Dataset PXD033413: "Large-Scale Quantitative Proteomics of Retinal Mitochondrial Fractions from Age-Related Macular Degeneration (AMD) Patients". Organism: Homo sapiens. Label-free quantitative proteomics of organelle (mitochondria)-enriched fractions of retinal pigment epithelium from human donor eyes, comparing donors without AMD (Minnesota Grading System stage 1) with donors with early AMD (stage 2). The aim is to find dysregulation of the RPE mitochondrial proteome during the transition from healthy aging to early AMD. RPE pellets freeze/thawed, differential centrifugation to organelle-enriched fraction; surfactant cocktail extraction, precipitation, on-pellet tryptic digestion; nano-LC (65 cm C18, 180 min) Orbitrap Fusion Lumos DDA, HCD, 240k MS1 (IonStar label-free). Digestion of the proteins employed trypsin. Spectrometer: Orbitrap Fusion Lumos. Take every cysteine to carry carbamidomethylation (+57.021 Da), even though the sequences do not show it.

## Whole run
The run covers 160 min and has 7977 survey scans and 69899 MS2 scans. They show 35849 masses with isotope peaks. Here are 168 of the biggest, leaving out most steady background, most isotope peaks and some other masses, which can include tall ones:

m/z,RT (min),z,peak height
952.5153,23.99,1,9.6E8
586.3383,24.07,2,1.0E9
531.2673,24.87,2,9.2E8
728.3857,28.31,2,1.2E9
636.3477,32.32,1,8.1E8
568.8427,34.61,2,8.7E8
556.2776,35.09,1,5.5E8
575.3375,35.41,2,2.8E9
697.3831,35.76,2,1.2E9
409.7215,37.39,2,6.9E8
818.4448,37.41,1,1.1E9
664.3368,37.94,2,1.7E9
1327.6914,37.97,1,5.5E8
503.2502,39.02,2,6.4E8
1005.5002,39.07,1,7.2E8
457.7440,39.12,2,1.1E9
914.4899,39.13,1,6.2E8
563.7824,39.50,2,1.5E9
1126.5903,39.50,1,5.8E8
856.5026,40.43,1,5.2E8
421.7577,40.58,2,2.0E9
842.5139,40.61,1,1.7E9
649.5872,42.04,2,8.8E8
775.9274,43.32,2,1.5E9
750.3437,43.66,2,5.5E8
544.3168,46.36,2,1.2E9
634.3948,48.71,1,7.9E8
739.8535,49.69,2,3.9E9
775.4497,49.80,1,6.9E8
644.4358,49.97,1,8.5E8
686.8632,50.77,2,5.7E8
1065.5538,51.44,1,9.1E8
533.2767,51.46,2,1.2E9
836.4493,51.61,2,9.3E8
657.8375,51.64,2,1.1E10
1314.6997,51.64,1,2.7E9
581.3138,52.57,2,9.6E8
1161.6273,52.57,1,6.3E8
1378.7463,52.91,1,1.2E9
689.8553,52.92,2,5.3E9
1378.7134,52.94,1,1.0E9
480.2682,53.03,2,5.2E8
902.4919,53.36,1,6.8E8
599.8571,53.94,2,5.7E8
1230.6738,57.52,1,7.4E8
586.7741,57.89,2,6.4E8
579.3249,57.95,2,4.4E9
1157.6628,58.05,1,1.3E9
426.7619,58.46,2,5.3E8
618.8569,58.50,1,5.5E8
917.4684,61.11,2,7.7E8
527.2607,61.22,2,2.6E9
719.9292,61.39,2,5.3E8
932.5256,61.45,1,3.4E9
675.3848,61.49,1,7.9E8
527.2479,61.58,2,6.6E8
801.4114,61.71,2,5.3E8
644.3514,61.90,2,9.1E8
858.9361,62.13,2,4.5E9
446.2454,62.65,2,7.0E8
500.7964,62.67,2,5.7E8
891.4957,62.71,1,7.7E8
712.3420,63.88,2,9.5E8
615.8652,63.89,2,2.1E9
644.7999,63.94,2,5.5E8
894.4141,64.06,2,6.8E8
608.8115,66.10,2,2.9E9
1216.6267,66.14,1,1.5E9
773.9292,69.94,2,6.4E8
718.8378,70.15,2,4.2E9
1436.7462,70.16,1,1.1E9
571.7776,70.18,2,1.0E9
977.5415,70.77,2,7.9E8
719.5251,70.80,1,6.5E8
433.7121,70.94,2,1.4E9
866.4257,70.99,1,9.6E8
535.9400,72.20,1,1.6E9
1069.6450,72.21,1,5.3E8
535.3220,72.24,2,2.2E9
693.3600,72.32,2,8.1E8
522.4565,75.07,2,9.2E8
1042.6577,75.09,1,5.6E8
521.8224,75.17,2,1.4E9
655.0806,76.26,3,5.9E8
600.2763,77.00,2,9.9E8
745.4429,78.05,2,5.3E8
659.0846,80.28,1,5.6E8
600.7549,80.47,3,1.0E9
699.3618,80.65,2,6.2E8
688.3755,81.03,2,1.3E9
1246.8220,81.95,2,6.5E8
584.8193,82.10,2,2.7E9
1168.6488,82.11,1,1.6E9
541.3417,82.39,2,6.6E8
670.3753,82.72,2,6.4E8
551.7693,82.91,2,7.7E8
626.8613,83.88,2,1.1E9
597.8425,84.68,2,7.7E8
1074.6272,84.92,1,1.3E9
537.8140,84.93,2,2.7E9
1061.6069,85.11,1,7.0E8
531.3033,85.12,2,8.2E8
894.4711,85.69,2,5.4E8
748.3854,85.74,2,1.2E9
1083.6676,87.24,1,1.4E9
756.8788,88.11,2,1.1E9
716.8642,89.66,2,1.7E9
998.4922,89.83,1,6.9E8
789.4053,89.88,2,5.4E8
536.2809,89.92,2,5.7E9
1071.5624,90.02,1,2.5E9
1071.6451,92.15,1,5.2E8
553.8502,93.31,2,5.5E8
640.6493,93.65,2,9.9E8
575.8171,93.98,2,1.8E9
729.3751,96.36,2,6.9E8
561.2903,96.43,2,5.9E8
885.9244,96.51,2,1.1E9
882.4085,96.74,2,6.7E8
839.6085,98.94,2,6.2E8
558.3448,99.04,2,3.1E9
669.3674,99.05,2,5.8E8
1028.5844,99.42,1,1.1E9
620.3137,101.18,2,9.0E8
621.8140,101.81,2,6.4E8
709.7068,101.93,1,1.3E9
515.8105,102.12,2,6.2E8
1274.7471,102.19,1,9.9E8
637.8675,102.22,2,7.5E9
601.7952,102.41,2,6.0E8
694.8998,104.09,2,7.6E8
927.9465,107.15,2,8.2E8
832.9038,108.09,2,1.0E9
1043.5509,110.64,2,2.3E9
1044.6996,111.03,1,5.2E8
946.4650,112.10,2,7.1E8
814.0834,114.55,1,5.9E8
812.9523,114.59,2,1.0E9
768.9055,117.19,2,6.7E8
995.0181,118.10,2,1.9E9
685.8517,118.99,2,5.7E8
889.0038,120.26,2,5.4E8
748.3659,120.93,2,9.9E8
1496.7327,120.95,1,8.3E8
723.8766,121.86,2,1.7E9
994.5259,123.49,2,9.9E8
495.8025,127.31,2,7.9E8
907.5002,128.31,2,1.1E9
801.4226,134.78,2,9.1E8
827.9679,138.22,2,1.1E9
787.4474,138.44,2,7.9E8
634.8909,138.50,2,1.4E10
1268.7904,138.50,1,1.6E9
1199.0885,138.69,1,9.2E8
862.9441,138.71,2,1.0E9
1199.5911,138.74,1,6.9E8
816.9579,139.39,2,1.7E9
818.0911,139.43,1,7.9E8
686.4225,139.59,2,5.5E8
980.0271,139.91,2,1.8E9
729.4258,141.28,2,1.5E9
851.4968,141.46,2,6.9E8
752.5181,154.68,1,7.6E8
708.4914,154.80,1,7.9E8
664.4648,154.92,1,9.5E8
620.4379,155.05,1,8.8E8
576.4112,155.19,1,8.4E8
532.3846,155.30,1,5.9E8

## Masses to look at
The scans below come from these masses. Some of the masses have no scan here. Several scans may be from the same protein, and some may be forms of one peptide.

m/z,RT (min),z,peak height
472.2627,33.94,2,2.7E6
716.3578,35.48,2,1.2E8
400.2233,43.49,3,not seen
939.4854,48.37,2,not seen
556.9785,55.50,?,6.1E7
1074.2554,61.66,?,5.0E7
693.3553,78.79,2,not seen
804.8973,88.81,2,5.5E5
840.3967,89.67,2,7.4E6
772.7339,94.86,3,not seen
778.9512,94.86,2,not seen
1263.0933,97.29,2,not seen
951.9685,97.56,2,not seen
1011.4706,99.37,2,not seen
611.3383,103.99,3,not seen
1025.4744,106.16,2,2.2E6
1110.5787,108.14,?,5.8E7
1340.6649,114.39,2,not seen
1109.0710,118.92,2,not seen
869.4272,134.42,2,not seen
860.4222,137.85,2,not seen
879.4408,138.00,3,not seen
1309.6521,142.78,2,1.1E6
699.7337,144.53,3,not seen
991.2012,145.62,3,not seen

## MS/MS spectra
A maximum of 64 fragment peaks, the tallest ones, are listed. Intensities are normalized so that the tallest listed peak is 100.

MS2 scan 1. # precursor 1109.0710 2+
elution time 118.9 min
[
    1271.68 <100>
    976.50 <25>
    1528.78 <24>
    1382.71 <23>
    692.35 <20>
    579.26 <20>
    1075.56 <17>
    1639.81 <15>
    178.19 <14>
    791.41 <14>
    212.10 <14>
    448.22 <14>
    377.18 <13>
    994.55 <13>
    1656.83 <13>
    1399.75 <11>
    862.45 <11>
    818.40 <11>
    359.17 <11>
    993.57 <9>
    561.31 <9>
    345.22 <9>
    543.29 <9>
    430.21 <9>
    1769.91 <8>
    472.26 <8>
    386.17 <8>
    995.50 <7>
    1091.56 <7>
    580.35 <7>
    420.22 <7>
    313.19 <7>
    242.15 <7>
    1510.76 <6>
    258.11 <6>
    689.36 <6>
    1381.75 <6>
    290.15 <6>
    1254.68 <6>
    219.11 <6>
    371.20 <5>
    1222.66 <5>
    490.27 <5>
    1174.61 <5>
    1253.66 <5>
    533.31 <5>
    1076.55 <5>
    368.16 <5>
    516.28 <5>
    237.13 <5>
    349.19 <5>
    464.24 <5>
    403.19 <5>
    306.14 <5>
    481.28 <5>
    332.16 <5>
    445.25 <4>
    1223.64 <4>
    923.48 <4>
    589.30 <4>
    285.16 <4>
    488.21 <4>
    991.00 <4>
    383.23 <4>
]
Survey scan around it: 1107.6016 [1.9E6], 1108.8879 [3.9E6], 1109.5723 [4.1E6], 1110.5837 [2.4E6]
First choice: ASAFALQEQPVVNAVIDDTTK
ID confidence: secure, 99%
Also possible: none close
Protein: Dihydrolipoyllysine-residue succinyltransferase component of 2-oxoglutarate dehydrogenase complex, mitochondrial (DLST, P36957)
Fragment annotation: y12 (1271.68), y9 (976.50), y14 (1528.78), y13-NH3 (1382.71), y6 (692.35), y5 (579.26), y10 (1075.56), y15-NH3 (1639.81), y7 (791.41), b3-H2O (212.10), b5 (448.22), b4 (377.18), y15 (1656.83), y13 (1399.75), y8 (862.45), b8 (818.40), b4-H2O (359.17), b6 (561.31), b6-H2O (543.29), b5-H2O (430.21), y16 (1769.91), internal QEQ (386.17), a5 (420.22), internal ALQ (313.19), internal LQ (242.15), y14-H2O (1510.76), internal QE (258.11), b7 (689.36), y13-H2O (1381.75), internal AFA (290.15), y12-NH3 (1254.68), internal AF (219.11), y11 (1174.61), y12-H2O (1253.66), a6 (533.31), internal QEQ-H2O (368.16), a4 (349.19), y4 (464.24), internal SAF (306.14), internal PVVNA (481.28), b12-H2O (1223.64), internal VNA (285.16)

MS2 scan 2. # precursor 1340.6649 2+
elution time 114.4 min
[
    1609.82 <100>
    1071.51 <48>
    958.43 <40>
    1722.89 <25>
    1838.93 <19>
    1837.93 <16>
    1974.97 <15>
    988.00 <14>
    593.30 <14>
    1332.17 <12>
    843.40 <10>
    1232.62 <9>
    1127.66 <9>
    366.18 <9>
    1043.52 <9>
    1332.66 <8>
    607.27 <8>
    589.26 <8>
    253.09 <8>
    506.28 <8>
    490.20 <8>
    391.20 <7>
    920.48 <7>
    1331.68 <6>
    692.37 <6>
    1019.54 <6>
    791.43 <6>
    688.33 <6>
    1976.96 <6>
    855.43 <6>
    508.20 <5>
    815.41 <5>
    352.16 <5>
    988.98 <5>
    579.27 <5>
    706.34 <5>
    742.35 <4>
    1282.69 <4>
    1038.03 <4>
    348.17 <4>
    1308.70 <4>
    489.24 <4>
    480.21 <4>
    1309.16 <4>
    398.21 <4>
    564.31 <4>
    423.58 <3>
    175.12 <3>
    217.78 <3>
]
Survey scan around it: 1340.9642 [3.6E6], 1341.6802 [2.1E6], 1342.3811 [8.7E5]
First choice: TDGSFVVHDIPSGSYVVEVVSPAYR
ID confidence: secure, 99%
Also possible: none close
Protein: Endoplasmic reticulum membrane protein complex subunit 7 (EMC7, Q9NPA0)
Fragment annotation: y15 (1609.82), b10 (1071.51), b9 (958.43), y16 (1722.89), y17 iso1 (1838.93), y17 (1837.93), y18 (1974.97), y18^2 (988.00), y5 (593.30), p-NH3^2 (1332.17), b8 (843.40), y23^2 (1232.62), internal HDI (366.18), a10 (1043.52), b6 (607.27), b6-H2O (589.26), internal HD (253.09), y4 (506.28), b5-H2O (490.20), internal GSFV (391.20), y8 (920.48), p-H2O^2 (1331.68), y6 (692.37), y9 (1019.54), y7 (791.43), b7-H2O (688.33), b5 (508.20), a8 (815.41), internal VHD (352.16), b7 (706.34), y4-NH3 (489.24), a5 (480.21), y1 (175.12)

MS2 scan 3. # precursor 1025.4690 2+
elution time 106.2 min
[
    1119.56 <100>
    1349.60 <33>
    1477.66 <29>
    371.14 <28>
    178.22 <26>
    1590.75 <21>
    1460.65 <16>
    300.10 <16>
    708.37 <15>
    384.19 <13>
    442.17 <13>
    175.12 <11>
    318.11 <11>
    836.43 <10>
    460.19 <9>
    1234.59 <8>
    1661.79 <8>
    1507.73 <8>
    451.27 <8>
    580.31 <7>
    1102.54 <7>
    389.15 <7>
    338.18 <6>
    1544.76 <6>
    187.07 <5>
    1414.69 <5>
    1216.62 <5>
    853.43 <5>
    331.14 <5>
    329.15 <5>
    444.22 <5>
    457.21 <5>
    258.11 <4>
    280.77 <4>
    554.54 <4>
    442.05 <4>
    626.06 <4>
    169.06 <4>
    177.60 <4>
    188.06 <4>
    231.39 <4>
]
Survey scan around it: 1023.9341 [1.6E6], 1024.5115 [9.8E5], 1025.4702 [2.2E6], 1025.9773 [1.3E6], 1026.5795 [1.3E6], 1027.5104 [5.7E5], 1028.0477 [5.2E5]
First choice: EGMAALQS(fo)DPWQQELYR
ID confidence: probable, 90%
Also possible: none close
Protein: Very long-chain specific acyl-CoA dehydrogenase, mitochondrial (ACADVL, P49748)
Fragment annotation: y8 (1119.56), y10 (1349.60), y11 (1477.66), b4-H2O (371.14), y12 (1590.75), y11-NH3 (1460.65), b3-H2O (300.10), y5 (708.37), b5-H2O (442.17), y1 (175.12), b3 (318.11), y6 (836.43), b5 (460.19), y9 (1234.59), y13 (1661.79), y3 (451.27), y4 (580.31), y8-NH3 (1102.54), b4 (389.15), y2 (338.18), b2 (187.07), internal GMAA (331.14), internal QE (258.11), b2-H2O (169.06)

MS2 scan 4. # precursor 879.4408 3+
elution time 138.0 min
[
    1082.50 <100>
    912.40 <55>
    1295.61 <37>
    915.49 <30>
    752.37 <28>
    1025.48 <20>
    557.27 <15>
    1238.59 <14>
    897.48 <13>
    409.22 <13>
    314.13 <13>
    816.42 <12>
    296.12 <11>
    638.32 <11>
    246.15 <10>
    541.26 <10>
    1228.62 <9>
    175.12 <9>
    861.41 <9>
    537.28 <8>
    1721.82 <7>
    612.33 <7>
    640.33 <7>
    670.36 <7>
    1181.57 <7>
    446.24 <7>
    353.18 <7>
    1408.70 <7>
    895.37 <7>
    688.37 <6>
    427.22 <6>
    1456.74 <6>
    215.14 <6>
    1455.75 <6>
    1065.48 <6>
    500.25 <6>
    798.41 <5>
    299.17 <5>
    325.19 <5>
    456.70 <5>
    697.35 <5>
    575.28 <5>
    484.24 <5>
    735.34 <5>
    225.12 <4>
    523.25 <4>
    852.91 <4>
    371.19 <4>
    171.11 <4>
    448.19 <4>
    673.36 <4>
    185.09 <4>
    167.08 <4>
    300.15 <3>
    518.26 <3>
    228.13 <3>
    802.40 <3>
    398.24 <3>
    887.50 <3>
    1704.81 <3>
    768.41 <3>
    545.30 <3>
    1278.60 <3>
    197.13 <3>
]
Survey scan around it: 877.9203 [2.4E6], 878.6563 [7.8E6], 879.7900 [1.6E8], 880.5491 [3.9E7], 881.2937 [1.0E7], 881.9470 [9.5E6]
First choice: ELGAFGLQVPSELGGVGLCNTQYAR
ID confidence: secure, 99%
Also possible: none close
Protein: Very long-chain specific acyl-CoA dehydrogenase, mitochondrial (ACADVL, P49748)
Fragment annotation: y9 (1082.50), y7 (912.40), y12 (1295.61), b9 (915.49), y6 (752.37), y8 (1025.48), b6-H2O (557.27), y11 (1238.59), b9-H2O (897.48), y3 (409.22), internal PSE (314.13), b8 (816.42), internal PSE-H2O (296.12), y5 (638.32), y2 (246.15), internal PSELGG (541.26), b12 (1228.62), y1 (175.12), y16^2 (861.41), y4 (537.28), y16 (1721.82), b7-H2O (670.36), y10 (1181.57), internal FGLQ (446.24), b4-H2O (353.18), y13 (1408.70), y7-NH3 (895.37), b7 (688.37), internal PSEL (427.22), b15 iso1 (1456.74), a2 (215.14), b15 (1455.75), y9-NH3 (1065.48), b5-H2O (500.25), b8-H2O (798.41), internal GLQ (299.17), internal QVP (325.19), y7^2 (456.70), b6 (575.28), internal PSELG (484.24), y6-NH3 (735.34), b2-H2O (225.12), y16-NH3^2 (852.91), b4 (371.19), internal LG (171.11), y7-NH3^2 (448.19), internal PS (185.09), internal PS-H2O (167.08), b3 (300.15), b5 (518.26), internal QV (228.13), internal GLQV (398.24), a9 (887.50), y12-NH3 (1278.60), internal VP (197.13)

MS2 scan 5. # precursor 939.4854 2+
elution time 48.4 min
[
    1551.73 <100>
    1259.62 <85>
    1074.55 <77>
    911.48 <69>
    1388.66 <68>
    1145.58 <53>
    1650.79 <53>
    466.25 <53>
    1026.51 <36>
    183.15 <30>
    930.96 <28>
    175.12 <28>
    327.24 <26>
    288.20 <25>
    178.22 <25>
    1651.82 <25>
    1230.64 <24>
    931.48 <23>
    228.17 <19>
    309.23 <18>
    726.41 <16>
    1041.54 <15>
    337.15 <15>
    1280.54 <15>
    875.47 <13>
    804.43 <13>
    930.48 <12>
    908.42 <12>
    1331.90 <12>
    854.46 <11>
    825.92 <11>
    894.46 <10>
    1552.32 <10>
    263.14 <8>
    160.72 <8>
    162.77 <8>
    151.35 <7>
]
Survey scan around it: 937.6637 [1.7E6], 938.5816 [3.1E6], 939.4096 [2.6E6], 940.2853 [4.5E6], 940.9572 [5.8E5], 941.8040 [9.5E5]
First choice: KVVYENAYGQFIGPHR
ID confidence: secure, 98%
Also possible: none close
Protein: Thioredoxin reductase 1, cytoplasmic (TXNRD1, Q16881)
Fragment annotation: y13 (1551.73), y11 (1259.62), y9 (1074.55), y8 (911.48), y12 (1388.66), y10 (1145.58), y14 (1650.79), y4 (466.25), p-NH3^2 (930.96), y1 (175.12), b3 (327.24), b2 (228.17), b3-H2O (309.23), y6 (726.41), b7 (804.43), p-H2O^2 (930.48), y7 (854.46), y8-NH3 (894.46), internal VY (263.14)

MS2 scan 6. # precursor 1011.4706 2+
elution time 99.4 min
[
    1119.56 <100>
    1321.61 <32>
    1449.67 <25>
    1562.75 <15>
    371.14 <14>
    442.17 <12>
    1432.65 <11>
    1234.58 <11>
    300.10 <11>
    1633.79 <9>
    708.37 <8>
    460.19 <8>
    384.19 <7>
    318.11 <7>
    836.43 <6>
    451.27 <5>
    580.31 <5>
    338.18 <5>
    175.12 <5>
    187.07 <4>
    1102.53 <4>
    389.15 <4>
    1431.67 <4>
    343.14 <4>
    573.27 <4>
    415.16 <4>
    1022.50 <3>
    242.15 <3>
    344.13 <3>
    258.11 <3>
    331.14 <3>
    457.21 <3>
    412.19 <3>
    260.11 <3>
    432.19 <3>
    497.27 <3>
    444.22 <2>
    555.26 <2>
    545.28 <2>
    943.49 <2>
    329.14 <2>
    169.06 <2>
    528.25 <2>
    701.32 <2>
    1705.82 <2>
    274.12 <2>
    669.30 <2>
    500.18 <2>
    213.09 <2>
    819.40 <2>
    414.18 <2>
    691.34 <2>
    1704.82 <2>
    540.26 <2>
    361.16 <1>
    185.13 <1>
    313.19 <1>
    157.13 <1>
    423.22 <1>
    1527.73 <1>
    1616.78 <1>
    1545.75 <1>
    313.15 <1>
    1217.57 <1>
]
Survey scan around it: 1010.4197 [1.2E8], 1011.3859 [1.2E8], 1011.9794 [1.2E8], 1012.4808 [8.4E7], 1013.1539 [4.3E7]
Against scan 3, the neutral mass is about 28.00 Da lighter. Recurring here: scan 3's y1, y2, y3, y4, y5, y6, y8 and y9. Shifted by that mass: that scan's y10 to 1321.61, y11 to 1449.67, y12 to 1562.75, y13 to 1633.79.
First choice: EGMAALQSDPWQQELYR
ID confidence: secure, 99%
Also possible: none close
Protein: Very long-chain specific acyl-CoA dehydrogenase, mitochondrial (ACADVL, P49748)
Fragment annotation: y8 (1119.56), y10 (1321.61), y11 (1449.67), y12 (1562.75), b4-H2O (371.14), b5-H2O (442.17), y11-NH3 (1432.65), y9 (1234.58), b3-H2O (300.10), y13 (1633.79), y5 (708.37), b5 (460.19), b3 (318.11), y6 (836.43), y3 (451.27), y4 (580.31), y2 (338.18), y1 (175.12), b2 (187.07), y8-NH3 (1102.53), b4 (389.15), y11-H2O (1431.67), b6 (573.27), y7 (1022.50), internal LQ (242.15), internal QE (258.11), internal GMAA (331.14), internal PWQ (412.19), internal GMA (260.11), a5 (432.19), b6-H2O (555.26), a6 (545.28), b2-H2O (169.06), b7 (701.32), y14 iso1 (1705.82), internal MAA (274.12), internal PWQQE (669.30), internal DP (213.09), y6-NH3 (819.40), y5-NH3 (691.34), y14 (1704.82), internal PWQQ (540.26), internal AL (185.13), internal ALQ (313.19), internal AL-CO (157.13), y13-NH3 (1616.78), y12-NH3 (1545.75), y9-NH3 (1217.57)

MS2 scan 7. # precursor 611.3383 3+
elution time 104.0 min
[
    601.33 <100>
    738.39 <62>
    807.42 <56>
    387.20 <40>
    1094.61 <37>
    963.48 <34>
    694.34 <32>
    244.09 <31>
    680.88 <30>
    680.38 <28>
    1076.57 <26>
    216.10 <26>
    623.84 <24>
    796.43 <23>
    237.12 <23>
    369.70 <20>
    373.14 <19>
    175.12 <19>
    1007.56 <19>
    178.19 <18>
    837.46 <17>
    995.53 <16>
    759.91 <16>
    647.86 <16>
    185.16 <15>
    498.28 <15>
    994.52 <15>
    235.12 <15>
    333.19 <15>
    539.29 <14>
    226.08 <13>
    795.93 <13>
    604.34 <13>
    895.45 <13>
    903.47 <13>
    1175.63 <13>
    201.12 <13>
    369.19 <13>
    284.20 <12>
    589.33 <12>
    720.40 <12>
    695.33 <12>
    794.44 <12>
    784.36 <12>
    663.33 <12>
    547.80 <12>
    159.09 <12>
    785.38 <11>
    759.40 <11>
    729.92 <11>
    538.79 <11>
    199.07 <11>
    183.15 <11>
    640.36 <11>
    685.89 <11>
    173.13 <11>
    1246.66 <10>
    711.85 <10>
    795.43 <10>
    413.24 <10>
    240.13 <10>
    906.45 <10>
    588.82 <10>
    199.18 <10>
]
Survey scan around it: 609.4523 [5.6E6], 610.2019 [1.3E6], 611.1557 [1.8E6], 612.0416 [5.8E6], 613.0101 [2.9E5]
First choice: AGLGS(-h2o)GLSLSGLVHPELSR
ID confidence: favoured, 80%
Also possible: another sequence or form - outside chance, 20%
Protein: Very long-chain specific acyl-CoA dehydrogenase, mitochondrial (ACADVL, P49748), if the peptide is right
Fragment annotation: y5 (601.33), y6 (738.39), b10-H2O (807.42), b13 (1094.61), y10-H2O (1076.57), y16^2 iso1 (796.43), y6^2 (369.70), y1 (175.12), y9 (1007.56), y7 (837.46), y12^2 (647.86), y10-NH3^2 (539.29), y16^2 (795.93), y11^2 (604.34), b9-H2O (720.40), y10^2 (547.80), y10-H2O^2 (538.79), internal LGS(-h2o) (240.13)

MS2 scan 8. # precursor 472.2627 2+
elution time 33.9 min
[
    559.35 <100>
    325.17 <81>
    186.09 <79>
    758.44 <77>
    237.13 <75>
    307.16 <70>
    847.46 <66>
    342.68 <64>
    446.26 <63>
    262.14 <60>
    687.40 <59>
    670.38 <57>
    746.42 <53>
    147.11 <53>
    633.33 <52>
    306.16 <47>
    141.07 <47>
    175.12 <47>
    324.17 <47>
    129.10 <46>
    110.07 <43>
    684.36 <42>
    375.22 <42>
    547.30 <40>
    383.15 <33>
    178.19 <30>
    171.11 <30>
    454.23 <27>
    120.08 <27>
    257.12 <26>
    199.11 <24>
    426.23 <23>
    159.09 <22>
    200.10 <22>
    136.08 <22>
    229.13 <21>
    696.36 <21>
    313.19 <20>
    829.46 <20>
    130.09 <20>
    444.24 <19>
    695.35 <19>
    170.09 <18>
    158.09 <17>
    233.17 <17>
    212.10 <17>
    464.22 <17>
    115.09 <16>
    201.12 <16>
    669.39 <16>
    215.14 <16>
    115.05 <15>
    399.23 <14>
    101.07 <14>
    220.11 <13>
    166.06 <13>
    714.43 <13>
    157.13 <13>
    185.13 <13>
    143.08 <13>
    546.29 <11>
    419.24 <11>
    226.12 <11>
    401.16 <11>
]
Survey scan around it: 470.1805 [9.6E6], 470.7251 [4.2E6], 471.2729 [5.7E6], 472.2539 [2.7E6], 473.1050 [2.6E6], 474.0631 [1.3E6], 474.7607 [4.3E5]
First choice: GGAAQLALDK
ID confidence: secure, 99%
Also possible: none close
Protein: Very long-chain specific acyl-CoA dehydrogenase, mitochondrial (ACADVL, P49748)
Fragment annotation: y5 (559.35), b3 (186.09), y7 (758.44), y4 (446.26), y2 (262.14), y6 (687.40), y6-NH3 (670.38), y1 (147.11), y1-H2O (129.10), y3 (375.22), b4 (257.12), internal GAA (200.10), a4 (229.13), internal AQL (313.19), y1-NH3 (130.09), a3 (158.09), y6-H2O (669.39), b2 (115.05), imm. Q (101.07)

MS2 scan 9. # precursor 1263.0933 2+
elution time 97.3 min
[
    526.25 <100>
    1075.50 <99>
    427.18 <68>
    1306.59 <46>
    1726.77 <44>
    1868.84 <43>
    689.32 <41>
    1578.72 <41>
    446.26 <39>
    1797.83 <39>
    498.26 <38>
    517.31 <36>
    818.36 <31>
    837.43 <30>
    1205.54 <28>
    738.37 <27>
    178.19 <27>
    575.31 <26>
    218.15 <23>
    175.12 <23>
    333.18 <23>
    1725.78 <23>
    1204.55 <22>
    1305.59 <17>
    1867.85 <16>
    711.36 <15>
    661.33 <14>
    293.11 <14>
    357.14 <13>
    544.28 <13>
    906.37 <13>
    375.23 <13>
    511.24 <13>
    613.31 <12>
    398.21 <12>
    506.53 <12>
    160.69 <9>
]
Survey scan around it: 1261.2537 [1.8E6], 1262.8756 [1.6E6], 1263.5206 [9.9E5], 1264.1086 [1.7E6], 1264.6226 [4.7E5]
First choice: LASGETVAAFCLTEPSSGS(fo)DAASIR
ID confidence: outside chance, 15%
Also possible: LASGETVAAFCLTEPSS(fo)GSDAASIR - outside chance, 15%; LASGETVAAFCLTEPS(fo)SGSDAASIR - outside chance, 10%; another sequence or form - uncertain, 60%
These differ only in where the modification sits.
Protein: Very long-chain specific acyl-CoA dehydrogenase, mitochondrial (ACADVL, P49748), if the peptide is right
Fragment annotation (top candidate): y11 (1075.50), y15 (1578.72), y4 (446.26), y5 (517.31), y12 iso1 (1205.54), y1 (175.12), y16 (1725.78), y12 (1204.55), y13 (1305.59), y18 (1867.85), b8-H2O (711.36), y3 (375.23)

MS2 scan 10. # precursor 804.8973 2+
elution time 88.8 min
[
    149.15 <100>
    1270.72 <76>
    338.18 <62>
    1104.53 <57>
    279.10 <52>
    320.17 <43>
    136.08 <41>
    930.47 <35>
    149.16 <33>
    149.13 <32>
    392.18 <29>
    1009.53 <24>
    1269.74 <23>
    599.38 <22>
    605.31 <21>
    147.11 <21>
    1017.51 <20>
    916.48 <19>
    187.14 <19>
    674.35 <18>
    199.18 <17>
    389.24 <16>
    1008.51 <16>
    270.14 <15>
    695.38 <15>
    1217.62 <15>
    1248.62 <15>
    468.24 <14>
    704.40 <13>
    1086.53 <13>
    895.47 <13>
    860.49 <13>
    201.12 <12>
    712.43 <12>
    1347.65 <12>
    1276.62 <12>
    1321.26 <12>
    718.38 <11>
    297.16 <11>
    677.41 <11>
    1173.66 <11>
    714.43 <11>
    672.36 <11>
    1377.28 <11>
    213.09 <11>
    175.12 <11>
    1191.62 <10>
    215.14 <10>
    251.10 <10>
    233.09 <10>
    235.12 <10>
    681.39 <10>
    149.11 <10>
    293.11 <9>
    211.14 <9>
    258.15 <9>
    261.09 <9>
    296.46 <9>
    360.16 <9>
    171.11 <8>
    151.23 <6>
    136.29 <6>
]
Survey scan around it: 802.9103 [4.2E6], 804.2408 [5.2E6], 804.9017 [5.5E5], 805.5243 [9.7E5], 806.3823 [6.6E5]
First choice: YDLISSPDIHGTYK
ID confidence: secure, 99%
Also possible: none close
Protein: Pigment epithelium-derived factor (SERPINF1, P36955)
Fragment annotation: y10 (1104.53), b2 (279.10), imm. Y (136.08), y8 (930.47), b3 (392.18), y5 (605.31), y1 (147.11), y9 (1017.51), y11 (1217.62), y4 (468.24), y10-H2O (1086.53), y6 (718.38), a2 (251.10), b2-H2O (261.09)

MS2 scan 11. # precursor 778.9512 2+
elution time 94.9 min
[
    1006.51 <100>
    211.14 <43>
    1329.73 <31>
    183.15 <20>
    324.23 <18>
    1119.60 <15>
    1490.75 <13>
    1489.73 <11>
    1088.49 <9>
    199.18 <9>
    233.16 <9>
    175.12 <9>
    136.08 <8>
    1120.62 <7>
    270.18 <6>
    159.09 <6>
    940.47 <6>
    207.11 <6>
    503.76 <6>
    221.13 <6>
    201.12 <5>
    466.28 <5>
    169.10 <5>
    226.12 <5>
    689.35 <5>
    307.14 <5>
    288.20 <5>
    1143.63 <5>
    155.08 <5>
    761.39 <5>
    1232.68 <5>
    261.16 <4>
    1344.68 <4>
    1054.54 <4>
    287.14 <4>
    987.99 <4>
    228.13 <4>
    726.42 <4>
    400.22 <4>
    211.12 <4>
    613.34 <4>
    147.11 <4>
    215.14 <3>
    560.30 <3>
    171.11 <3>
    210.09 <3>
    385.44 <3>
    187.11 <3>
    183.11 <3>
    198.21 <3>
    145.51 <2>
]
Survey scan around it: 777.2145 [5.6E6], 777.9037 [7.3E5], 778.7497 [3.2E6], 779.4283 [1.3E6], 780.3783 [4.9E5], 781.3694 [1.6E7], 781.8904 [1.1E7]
First choice: KVPIIPMFTQNIR
ID confidence: secure, 99%
Also possible: none close
Protein: DGAT1/2-independent enzyme synthesizing storage lipids (TMEM68, Q96MH6)
Fragment annotation: y8 (1006.51), b2-NH3 (211.14), y11 (1329.73), internal PII (324.23), y9 (1119.60), y1 (175.12), y8^2 (503.76), y2 (288.20), y6-NH3 (761.39), y10 (1232.68), internal NI (228.13), y5-H2O (613.34), y9^2 (560.30)

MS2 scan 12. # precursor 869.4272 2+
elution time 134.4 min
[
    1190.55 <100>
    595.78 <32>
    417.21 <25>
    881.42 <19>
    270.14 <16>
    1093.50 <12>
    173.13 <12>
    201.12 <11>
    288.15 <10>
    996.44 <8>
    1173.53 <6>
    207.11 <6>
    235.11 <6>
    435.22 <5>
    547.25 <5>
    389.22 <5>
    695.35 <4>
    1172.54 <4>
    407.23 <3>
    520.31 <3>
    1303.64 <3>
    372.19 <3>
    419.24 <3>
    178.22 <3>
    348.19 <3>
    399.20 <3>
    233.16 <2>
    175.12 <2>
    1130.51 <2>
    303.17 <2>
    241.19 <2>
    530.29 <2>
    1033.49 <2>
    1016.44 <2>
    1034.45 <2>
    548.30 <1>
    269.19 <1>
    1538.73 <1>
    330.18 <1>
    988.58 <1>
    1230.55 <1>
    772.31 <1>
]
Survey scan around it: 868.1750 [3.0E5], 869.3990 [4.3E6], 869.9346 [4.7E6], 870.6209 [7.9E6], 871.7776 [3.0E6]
First choice: SISFIPPDGEFELMR
ID confidence: secure, 99%
Also possible: none close
Protein: AP-2 complex subunit mu (AP2M1, Q96CW1)
Fragment annotation: b11 (1190.55), y10^2 (595.78), b4-H2O (417.21), y7 (881.42), b3-H2O (270.14), y9 (1093.50), a2 (173.13), b2 (201.12), b3 (288.15), y8 (996.44), y10-NH3 (1173.53), internal SF-CO (207.11), internal SF (235.11), b4 (435.22), y9^2 (547.25), y5 (695.35), b11-H2O (1172.54), a4 (407.23), a5 (520.31), y11 (1303.64), y3 (419.24), internal ISF (348.19), y1 (175.12), b5-H2O (530.29), b5 (548.30), internal ISF-H2O (330.18)

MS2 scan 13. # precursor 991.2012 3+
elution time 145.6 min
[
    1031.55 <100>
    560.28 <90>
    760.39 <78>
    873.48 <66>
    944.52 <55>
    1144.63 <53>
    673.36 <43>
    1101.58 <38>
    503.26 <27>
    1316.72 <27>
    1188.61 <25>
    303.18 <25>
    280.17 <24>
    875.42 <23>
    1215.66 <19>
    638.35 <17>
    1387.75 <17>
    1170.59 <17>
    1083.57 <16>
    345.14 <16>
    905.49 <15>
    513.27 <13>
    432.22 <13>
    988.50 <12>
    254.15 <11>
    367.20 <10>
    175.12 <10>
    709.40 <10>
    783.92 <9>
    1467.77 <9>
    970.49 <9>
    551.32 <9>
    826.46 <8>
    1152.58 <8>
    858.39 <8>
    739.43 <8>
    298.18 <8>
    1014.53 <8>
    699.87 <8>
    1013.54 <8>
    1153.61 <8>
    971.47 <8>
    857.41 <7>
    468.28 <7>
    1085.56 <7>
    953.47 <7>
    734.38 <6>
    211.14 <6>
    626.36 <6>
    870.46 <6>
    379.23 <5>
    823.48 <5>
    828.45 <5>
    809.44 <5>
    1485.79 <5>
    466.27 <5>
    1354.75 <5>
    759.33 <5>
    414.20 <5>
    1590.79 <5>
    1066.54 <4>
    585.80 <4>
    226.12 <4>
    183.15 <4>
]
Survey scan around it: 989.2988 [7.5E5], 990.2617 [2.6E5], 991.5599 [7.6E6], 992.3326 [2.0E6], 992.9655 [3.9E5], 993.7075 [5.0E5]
First choice: SSTSPTTNVLLSPLSVATALSALSLGAEQR
ID confidence: secure, 99%
Also possible: none close
Protein: Pigment epithelium-derived factor (SERPINF1, P36955)
Fragment annotation: y10 (1031.55), y5 (560.28), y7 (760.39), y8 (873.48), y9 (944.52), y11 (1144.63), y6 (673.36), b11 (1101.58), y4 (503.26), y13 (1316.72), b12 (1188.61), y2 (303.18), internal LSP-H2O (280.17), b9 (875.42), y12 (1215.66), y14 (1387.75), b12-H2O (1170.59), b11-H2O (1083.57), b4-H2O (345.14), internal PTTNV (513.27), y3 (432.22), b10 (988.50), y1 (175.12), b15-H2O (1467.77), b10-H2O (970.49), internal LSP (298.18), y10-H2O (1013.54), b10-NH3 (971.47), b9-H2O (857.41), internal PLSVA (468.28), internal PL (211.14), b15 (1485.79), internal PTTN (414.20), internal PL-CO (183.15)

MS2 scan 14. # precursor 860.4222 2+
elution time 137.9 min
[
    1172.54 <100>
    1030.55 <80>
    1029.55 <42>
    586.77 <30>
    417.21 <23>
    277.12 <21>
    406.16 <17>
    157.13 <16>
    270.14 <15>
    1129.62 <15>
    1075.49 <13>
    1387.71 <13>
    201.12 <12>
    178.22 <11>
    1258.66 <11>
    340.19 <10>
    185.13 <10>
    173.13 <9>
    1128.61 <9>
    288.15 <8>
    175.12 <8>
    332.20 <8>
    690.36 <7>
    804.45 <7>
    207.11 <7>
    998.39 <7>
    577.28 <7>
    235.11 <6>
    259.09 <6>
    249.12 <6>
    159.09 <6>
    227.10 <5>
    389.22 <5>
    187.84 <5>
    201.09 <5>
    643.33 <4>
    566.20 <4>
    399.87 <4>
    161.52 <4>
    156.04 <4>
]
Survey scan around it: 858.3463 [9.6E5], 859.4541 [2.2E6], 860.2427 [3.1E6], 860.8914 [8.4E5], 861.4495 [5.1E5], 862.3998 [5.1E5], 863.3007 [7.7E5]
First choice: SISFIPPD(-h2o)GEFELMR
ID confidence: outside chance, 25%
Also possible: SISFIPPDGEFE(-h2o)LMR - outside chance, 5%; SISFIPPDGE(-h2o)FELMR - outside chance, 5%; another sequence or form - favoured, 65%
These differ only in where the modification sits.
Protein: AP-2 complex subunit mu (AP2M1, Q96CW1), if the peptide is right
Fragment annotation (top candidate): y10^2 (586.77), b4-H2O (417.21), internal EFE (406.16), b3-H2O (270.14), y9 (1075.49), b2 (201.12), a2 (173.13), b3 (288.15), y1 (175.12)

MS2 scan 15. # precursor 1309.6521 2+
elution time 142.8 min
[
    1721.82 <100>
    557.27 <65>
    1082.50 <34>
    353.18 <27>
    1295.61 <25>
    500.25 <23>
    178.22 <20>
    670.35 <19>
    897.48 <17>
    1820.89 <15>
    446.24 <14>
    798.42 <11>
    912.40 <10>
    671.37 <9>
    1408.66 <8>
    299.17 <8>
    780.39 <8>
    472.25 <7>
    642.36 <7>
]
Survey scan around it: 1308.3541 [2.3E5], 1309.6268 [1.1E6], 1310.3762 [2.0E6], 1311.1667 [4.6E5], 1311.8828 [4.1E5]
First choice: (pyro)-ELGAFGLQVPSELGGVGLCNTQYAR
ID confidence: uncertain, 40%
Also possible: another sequence or form - uncertain, 60%
Protein: Very long-chain specific acyl-CoA dehydrogenase, mitochondrial (ACADVL, P49748), if the peptide is right
Fragment annotation: y16 (1721.82), b6 (557.27), y9 (1082.50), b4 (353.18), y12 (1295.61), b5 (500.25), b7 (670.35), b9 (897.48), y17 (1820.89), internal FGLQ (446.24), b8 (798.42), y7 (912.40), internal GLQ (299.17), a5 (472.25), a7 (642.36)

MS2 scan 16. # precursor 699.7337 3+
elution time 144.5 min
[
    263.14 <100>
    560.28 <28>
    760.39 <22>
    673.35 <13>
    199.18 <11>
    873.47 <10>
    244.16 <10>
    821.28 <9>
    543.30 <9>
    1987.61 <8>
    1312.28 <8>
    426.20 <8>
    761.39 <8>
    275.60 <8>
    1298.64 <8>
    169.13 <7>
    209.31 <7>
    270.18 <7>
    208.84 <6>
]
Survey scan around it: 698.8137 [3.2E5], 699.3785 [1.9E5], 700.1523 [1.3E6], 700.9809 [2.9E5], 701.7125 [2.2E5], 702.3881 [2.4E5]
Against scan 13, this peptide measures about 874.40 Da lighter. Recurring here: that scan's y5, y6, y7 and y8.
First choice: LLSPLSVATALSALSLGAEQR
ID confidence: uncertain, 60%
Also possible: another sequence or form - uncertain, 40%
Protein: Pigment epithelium-derived factor (SERPINF1, P36955), if the peptide is right
Fragment annotation: y5 (560.28), y7 (760.39), y6 (673.35), a2 (199.18), y8 (873.47)

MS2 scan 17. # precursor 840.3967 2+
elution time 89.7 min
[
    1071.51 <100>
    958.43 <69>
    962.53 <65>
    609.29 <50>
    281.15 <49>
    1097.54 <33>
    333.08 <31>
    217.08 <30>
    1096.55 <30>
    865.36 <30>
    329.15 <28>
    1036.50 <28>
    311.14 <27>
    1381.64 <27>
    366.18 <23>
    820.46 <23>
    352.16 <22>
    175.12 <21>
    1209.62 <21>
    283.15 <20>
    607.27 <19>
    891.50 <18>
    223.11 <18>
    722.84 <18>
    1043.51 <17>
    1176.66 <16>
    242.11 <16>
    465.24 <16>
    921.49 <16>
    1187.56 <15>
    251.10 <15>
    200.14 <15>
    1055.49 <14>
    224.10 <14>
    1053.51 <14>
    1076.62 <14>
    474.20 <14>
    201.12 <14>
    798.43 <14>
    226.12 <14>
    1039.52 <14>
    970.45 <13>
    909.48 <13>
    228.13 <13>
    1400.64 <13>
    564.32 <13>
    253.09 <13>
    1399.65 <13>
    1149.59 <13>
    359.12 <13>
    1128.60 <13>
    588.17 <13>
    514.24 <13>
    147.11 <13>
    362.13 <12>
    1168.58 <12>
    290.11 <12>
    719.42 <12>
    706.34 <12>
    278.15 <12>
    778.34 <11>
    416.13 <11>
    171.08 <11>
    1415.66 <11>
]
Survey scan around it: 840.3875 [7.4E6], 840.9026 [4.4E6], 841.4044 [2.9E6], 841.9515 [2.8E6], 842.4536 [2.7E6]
Relative to scan 2, the neutral mass is about 1000.54 Da lighter. Recurring here: scan 2's b6, b7, b9 and b10. Shifted by that mass: scan 2's y15 to 609.29 (y6 here).
First choice: TDGSFVVHDIPSGSYV
ID confidence: probable, 90%
Also possible: none close
Protein: Endoplasmic reticulum membrane protein complex subunit 7 (EMC7, Q9NPA0)
Fragment annotation: b10 (1071.51), b9 (958.43), y6 (609.29), y2 (281.15), b2 (217.08), internal PSGS (329.15), b14-H2O (1381.64), internal HDI (366.18), internal VHD (352.16), b6 (607.27), a10 (1043.51), internal PSG (242.11), internal VHDI (465.24), internal PSG-H2O (224.10), b14 (1399.65), b7 (706.34)

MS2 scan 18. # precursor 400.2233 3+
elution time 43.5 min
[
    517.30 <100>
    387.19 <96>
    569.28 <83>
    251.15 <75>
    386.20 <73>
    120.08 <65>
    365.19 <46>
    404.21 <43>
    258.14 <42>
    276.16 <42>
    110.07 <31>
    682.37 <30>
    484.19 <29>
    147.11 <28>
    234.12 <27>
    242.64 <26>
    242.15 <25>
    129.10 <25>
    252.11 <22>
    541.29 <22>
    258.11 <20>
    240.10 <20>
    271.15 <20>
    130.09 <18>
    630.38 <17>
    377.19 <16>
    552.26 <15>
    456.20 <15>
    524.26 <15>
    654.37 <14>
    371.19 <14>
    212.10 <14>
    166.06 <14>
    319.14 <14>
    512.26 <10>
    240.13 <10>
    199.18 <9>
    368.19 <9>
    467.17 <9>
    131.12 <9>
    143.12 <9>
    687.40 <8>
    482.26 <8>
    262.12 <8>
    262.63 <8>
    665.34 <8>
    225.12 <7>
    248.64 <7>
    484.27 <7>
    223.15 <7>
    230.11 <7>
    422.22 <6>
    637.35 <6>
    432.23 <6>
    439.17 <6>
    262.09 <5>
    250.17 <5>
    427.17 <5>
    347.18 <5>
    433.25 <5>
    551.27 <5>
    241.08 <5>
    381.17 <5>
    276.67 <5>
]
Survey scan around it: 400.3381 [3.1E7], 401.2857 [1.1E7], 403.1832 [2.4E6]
First choice: IHNFGLIQEK
ID confidence: secure, 99%
Also possible: none close
Protein: Very long-chain specific acyl-CoA dehydrogenase, mitochondrial (ACADVL, P49748)
Fragment annotation: y4 (517.30), y3-NH3 (387.19), b5 (569.28), b2 (251.15), y3-H2O (386.20), imm. F (120.08), b3 (365.19), y3 (404.21), y2-H2O (258.14), y2 (276.16), imm. H (110.07), b6 (682.37), y1 (147.11), internal NF-CO (234.12), internal IQ (242.15), y1-H2O (129.10), internal HN (252.11), a5 (541.29), internal QE (258.11), internal QE-H2O (240.10), y1-NH3 (130.09), y5 (630.38), b5-NH3 (552.26), internal HNFG (456.20), a6 (654.37), internal IQE (371.19), internal NFG (319.14), b4 (512.26), y6 (687.40), internal NF (262.12), b6-NH3 (665.34), a4 (484.27), a2 (223.15), internal QE-CO (230.11), internal NFGL (432.23), b3-H2O (347.18), b5-H2O (551.27)

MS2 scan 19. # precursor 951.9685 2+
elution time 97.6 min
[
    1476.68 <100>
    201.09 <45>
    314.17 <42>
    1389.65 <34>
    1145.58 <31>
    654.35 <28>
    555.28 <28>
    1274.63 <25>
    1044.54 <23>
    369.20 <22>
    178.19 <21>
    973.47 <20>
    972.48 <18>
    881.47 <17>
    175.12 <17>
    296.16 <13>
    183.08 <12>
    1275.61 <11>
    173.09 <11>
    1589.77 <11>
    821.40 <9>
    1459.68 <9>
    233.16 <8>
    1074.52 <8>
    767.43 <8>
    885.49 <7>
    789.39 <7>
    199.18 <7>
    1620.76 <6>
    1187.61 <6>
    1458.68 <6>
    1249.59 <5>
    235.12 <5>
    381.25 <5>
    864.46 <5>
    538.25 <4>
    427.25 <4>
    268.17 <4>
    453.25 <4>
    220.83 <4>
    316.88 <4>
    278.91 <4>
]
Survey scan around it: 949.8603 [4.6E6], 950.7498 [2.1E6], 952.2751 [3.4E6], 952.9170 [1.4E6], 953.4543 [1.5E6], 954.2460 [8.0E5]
First choice: EALISDETYNIVWGHR
ID confidence: secure, 99%
Also possible: none close
Protein: DGAT1/2-independent enzyme synthesizing storage lipids (TMEM68, Q96MH6)
Fragment annotation: y12 (1476.68), b2 (201.09), b3 (314.17), y11 (1389.65), y9 (1145.58), y5 (654.35), y4 (555.28), y10 (1274.63), y8 (1044.54), y3 (369.20), y7 (881.47), y1 (175.12), b3-H2O (296.16), b2-H2O (183.08), a2 (173.09), y13 (1589.77), y12-H2O iso1 (1459.68), y6 (767.43), y12-H2O (1458.68), b11 (1249.59), y4-NH3 (538.25), b4 (427.25)

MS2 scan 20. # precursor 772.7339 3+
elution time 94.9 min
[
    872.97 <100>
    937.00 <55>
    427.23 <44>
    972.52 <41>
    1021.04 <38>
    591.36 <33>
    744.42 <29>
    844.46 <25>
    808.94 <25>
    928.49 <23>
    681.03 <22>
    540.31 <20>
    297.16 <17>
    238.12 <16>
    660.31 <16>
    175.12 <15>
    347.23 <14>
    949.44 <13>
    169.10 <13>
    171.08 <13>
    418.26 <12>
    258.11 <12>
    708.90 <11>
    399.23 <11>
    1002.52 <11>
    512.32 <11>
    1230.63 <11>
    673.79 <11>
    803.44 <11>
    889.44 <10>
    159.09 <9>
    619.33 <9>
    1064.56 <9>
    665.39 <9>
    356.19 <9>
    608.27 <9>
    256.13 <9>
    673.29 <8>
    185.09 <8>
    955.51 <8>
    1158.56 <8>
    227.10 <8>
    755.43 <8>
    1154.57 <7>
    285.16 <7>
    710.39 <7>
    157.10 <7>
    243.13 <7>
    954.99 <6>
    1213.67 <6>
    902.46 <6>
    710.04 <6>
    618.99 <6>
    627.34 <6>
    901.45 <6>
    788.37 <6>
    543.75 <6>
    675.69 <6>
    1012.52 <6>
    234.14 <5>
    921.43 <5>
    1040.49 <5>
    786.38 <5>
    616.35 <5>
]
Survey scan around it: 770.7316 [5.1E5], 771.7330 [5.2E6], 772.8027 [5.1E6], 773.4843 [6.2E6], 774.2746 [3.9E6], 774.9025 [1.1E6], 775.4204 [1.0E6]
First choice: TSSPAQGAEASVSALRPDLGFVR
ID confidence: secure, 99%
Also possible: none close
Protein: Plasmolipin (PLLP, Q9Y342)
Fragment annotation: y17^2 (872.97), y18^2 (937.00), y19^2 (972.52), y20^2 (1021.04), y5 (591.36), y14^2 (744.42), y16^2 (844.46), y15^2 (808.94), y18-NH3^2 (928.49), y20^3 (681.03), internal PAQ (297.16), internal SPA-H2O (238.12), y1 (175.12), internal PA (169.10), b2-H2O (171.08), b3-H2O (258.11), y13^2 (708.90), y7 (803.44), y21^2 (1064.56), y12^2 (665.39), internal SPA (256.13), internal SP (185.09), internal SP-CO (157.10), y11-NH3 (1213.67), y21^3 (710.04), y20-NH3^2 (1012.52)

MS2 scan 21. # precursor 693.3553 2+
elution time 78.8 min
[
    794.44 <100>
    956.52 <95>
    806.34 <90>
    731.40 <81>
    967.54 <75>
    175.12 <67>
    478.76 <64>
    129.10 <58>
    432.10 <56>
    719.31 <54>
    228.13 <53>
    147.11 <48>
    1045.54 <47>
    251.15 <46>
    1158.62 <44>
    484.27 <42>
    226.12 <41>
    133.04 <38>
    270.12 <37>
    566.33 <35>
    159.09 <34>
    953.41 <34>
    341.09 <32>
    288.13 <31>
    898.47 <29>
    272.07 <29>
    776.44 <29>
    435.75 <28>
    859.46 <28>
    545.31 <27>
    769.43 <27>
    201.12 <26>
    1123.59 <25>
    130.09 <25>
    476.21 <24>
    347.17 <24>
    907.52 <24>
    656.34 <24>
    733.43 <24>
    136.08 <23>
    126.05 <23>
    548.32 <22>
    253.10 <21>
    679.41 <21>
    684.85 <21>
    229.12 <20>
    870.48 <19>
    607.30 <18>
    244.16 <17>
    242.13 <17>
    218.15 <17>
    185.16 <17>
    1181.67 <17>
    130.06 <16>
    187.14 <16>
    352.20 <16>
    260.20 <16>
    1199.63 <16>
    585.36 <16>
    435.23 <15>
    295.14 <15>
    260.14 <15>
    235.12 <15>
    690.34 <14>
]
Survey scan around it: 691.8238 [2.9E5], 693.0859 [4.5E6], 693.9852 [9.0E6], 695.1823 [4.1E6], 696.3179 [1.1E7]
First choice: WTMPHCVLTLK
ID confidence: secure, 99%
Also possible: none close
Protein: Lysophospholipid acyltransferase 5 (LPCAT3, Q6P1A2)
Fragment annotation: y8 (967.54), y1-H2O (129.10), y1 (147.11), y8^2 (484.27), imm. C(cam) (133.04), b2-H2O (270.12), imm. W (159.09), b2 (288.13), y7^2 (435.75), y1-NH3 (130.09), y6 (733.43), p-NH3^2 (684.85), y7 (870.48), internal PHCVL (607.30), y2 (260.20), y10 (1199.63), a2 (260.14)
Likely interfering peptide: LHTTLLDITDPQSVQQAAK (3+, m/z 693.71): y2 (218.15), b2 (251.15), b3 (352.20), y5 (545.31), b5 (566.33), b6 (679.41), y7 (731.40), b7 (794.44), y8 (859.46), b8 (907.52), y9 (956.52), b10 (1123.59)

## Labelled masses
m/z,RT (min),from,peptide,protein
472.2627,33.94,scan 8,GGAAQLALDK,ACADVL
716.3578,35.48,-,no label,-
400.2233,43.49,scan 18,IHNFGLIQEK,ACADVL
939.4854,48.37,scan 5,KVVYENAYGQFIGPHR,TXNRD1
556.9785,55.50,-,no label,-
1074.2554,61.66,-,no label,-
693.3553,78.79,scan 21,WTMPHCVLTLK,LPCAT3
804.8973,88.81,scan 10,YDLISSPDIHGTYK,SERPINF1
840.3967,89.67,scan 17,TDGSFVVHDIPSGSYV,EMC7
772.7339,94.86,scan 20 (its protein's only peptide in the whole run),TSSPAQGAEASVSALRPDLGFVR,PLLP (rests on one peptide)
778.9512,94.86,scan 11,KVPIIPMFTQNIR,TMEM68
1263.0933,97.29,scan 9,LASGETVAAFCLTEPSSGS(fo)DAASIR (only a guess),"ACADVL, if the peptide is right"
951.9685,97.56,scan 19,EALISDETYNIVWGHR,TMEM68
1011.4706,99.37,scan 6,EGMAALQSDPWQQELYR,ACADVL
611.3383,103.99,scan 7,AGLGS(-h2o)GLSLSGLVHPELSR (uncertain),"ACADVL, if the peptide is right"
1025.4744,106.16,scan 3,EGMAALQS(fo)DPWQQELYR,ACADVL
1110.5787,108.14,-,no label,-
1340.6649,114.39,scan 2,TDGSFVVHDIPSGSYVVEVVSPAYR,EMC7
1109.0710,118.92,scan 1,ASAFALQEQPVVNAVIDDTTK,DLST
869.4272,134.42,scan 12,SISFIPPDGEFELMR,AP2M1
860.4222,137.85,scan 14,SISFIPPD(-h2o)GEFELMR (only a guess),"AP2M1, if the peptide is right"
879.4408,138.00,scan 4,ELGAFGLQVPSELGGVGLCNTQYAR,ACADVL
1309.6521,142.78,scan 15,(pyro)-ELGAFGLQVPSELGGVGLCNTQYAR (only a guess),"ACADVL, if the peptide is right"
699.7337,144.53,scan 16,LLSPLSVATALSALSLGAEQR (uncertain),"SERPINF1, if the peptide is right"
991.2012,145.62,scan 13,SSTSPTTNVLLSPLSVATALSALSLGAEQR,SERPINF1

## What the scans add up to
- Scans 2 and 17: 2 peptides of Endoplasmic reticulum membrane protein complex subunit 7 (EMC7, Q9NPA0). These scans cover residues 80-104 of its 242 residues.
- Scans 3, 4, 6, 8 and 18: 4 peptides of Very long-chain specific acyl-CoA dehydrogenase, mitochondrial (ACADVL, P49748). These scans cover residues 42-51, 138-162, 373-382 and 616-632 of its 655 residues. Scans 7, 9 and 15 may belong here too.
- Scans 10 and 13: 2 peptides of Pigment epithelium-derived factor (SERPINF1, P36955). These scans cover residues 70-99 and 110-123 of its 418 residues. Scan 16 may belong here too.
- Scans 11 and 19: 2 peptides of DGAT1/2-independent enzyme synthesizing storage lipids (TMEM68, Q96MH6). These scans cover residues 202-217 and 228-240 of its 324 residues.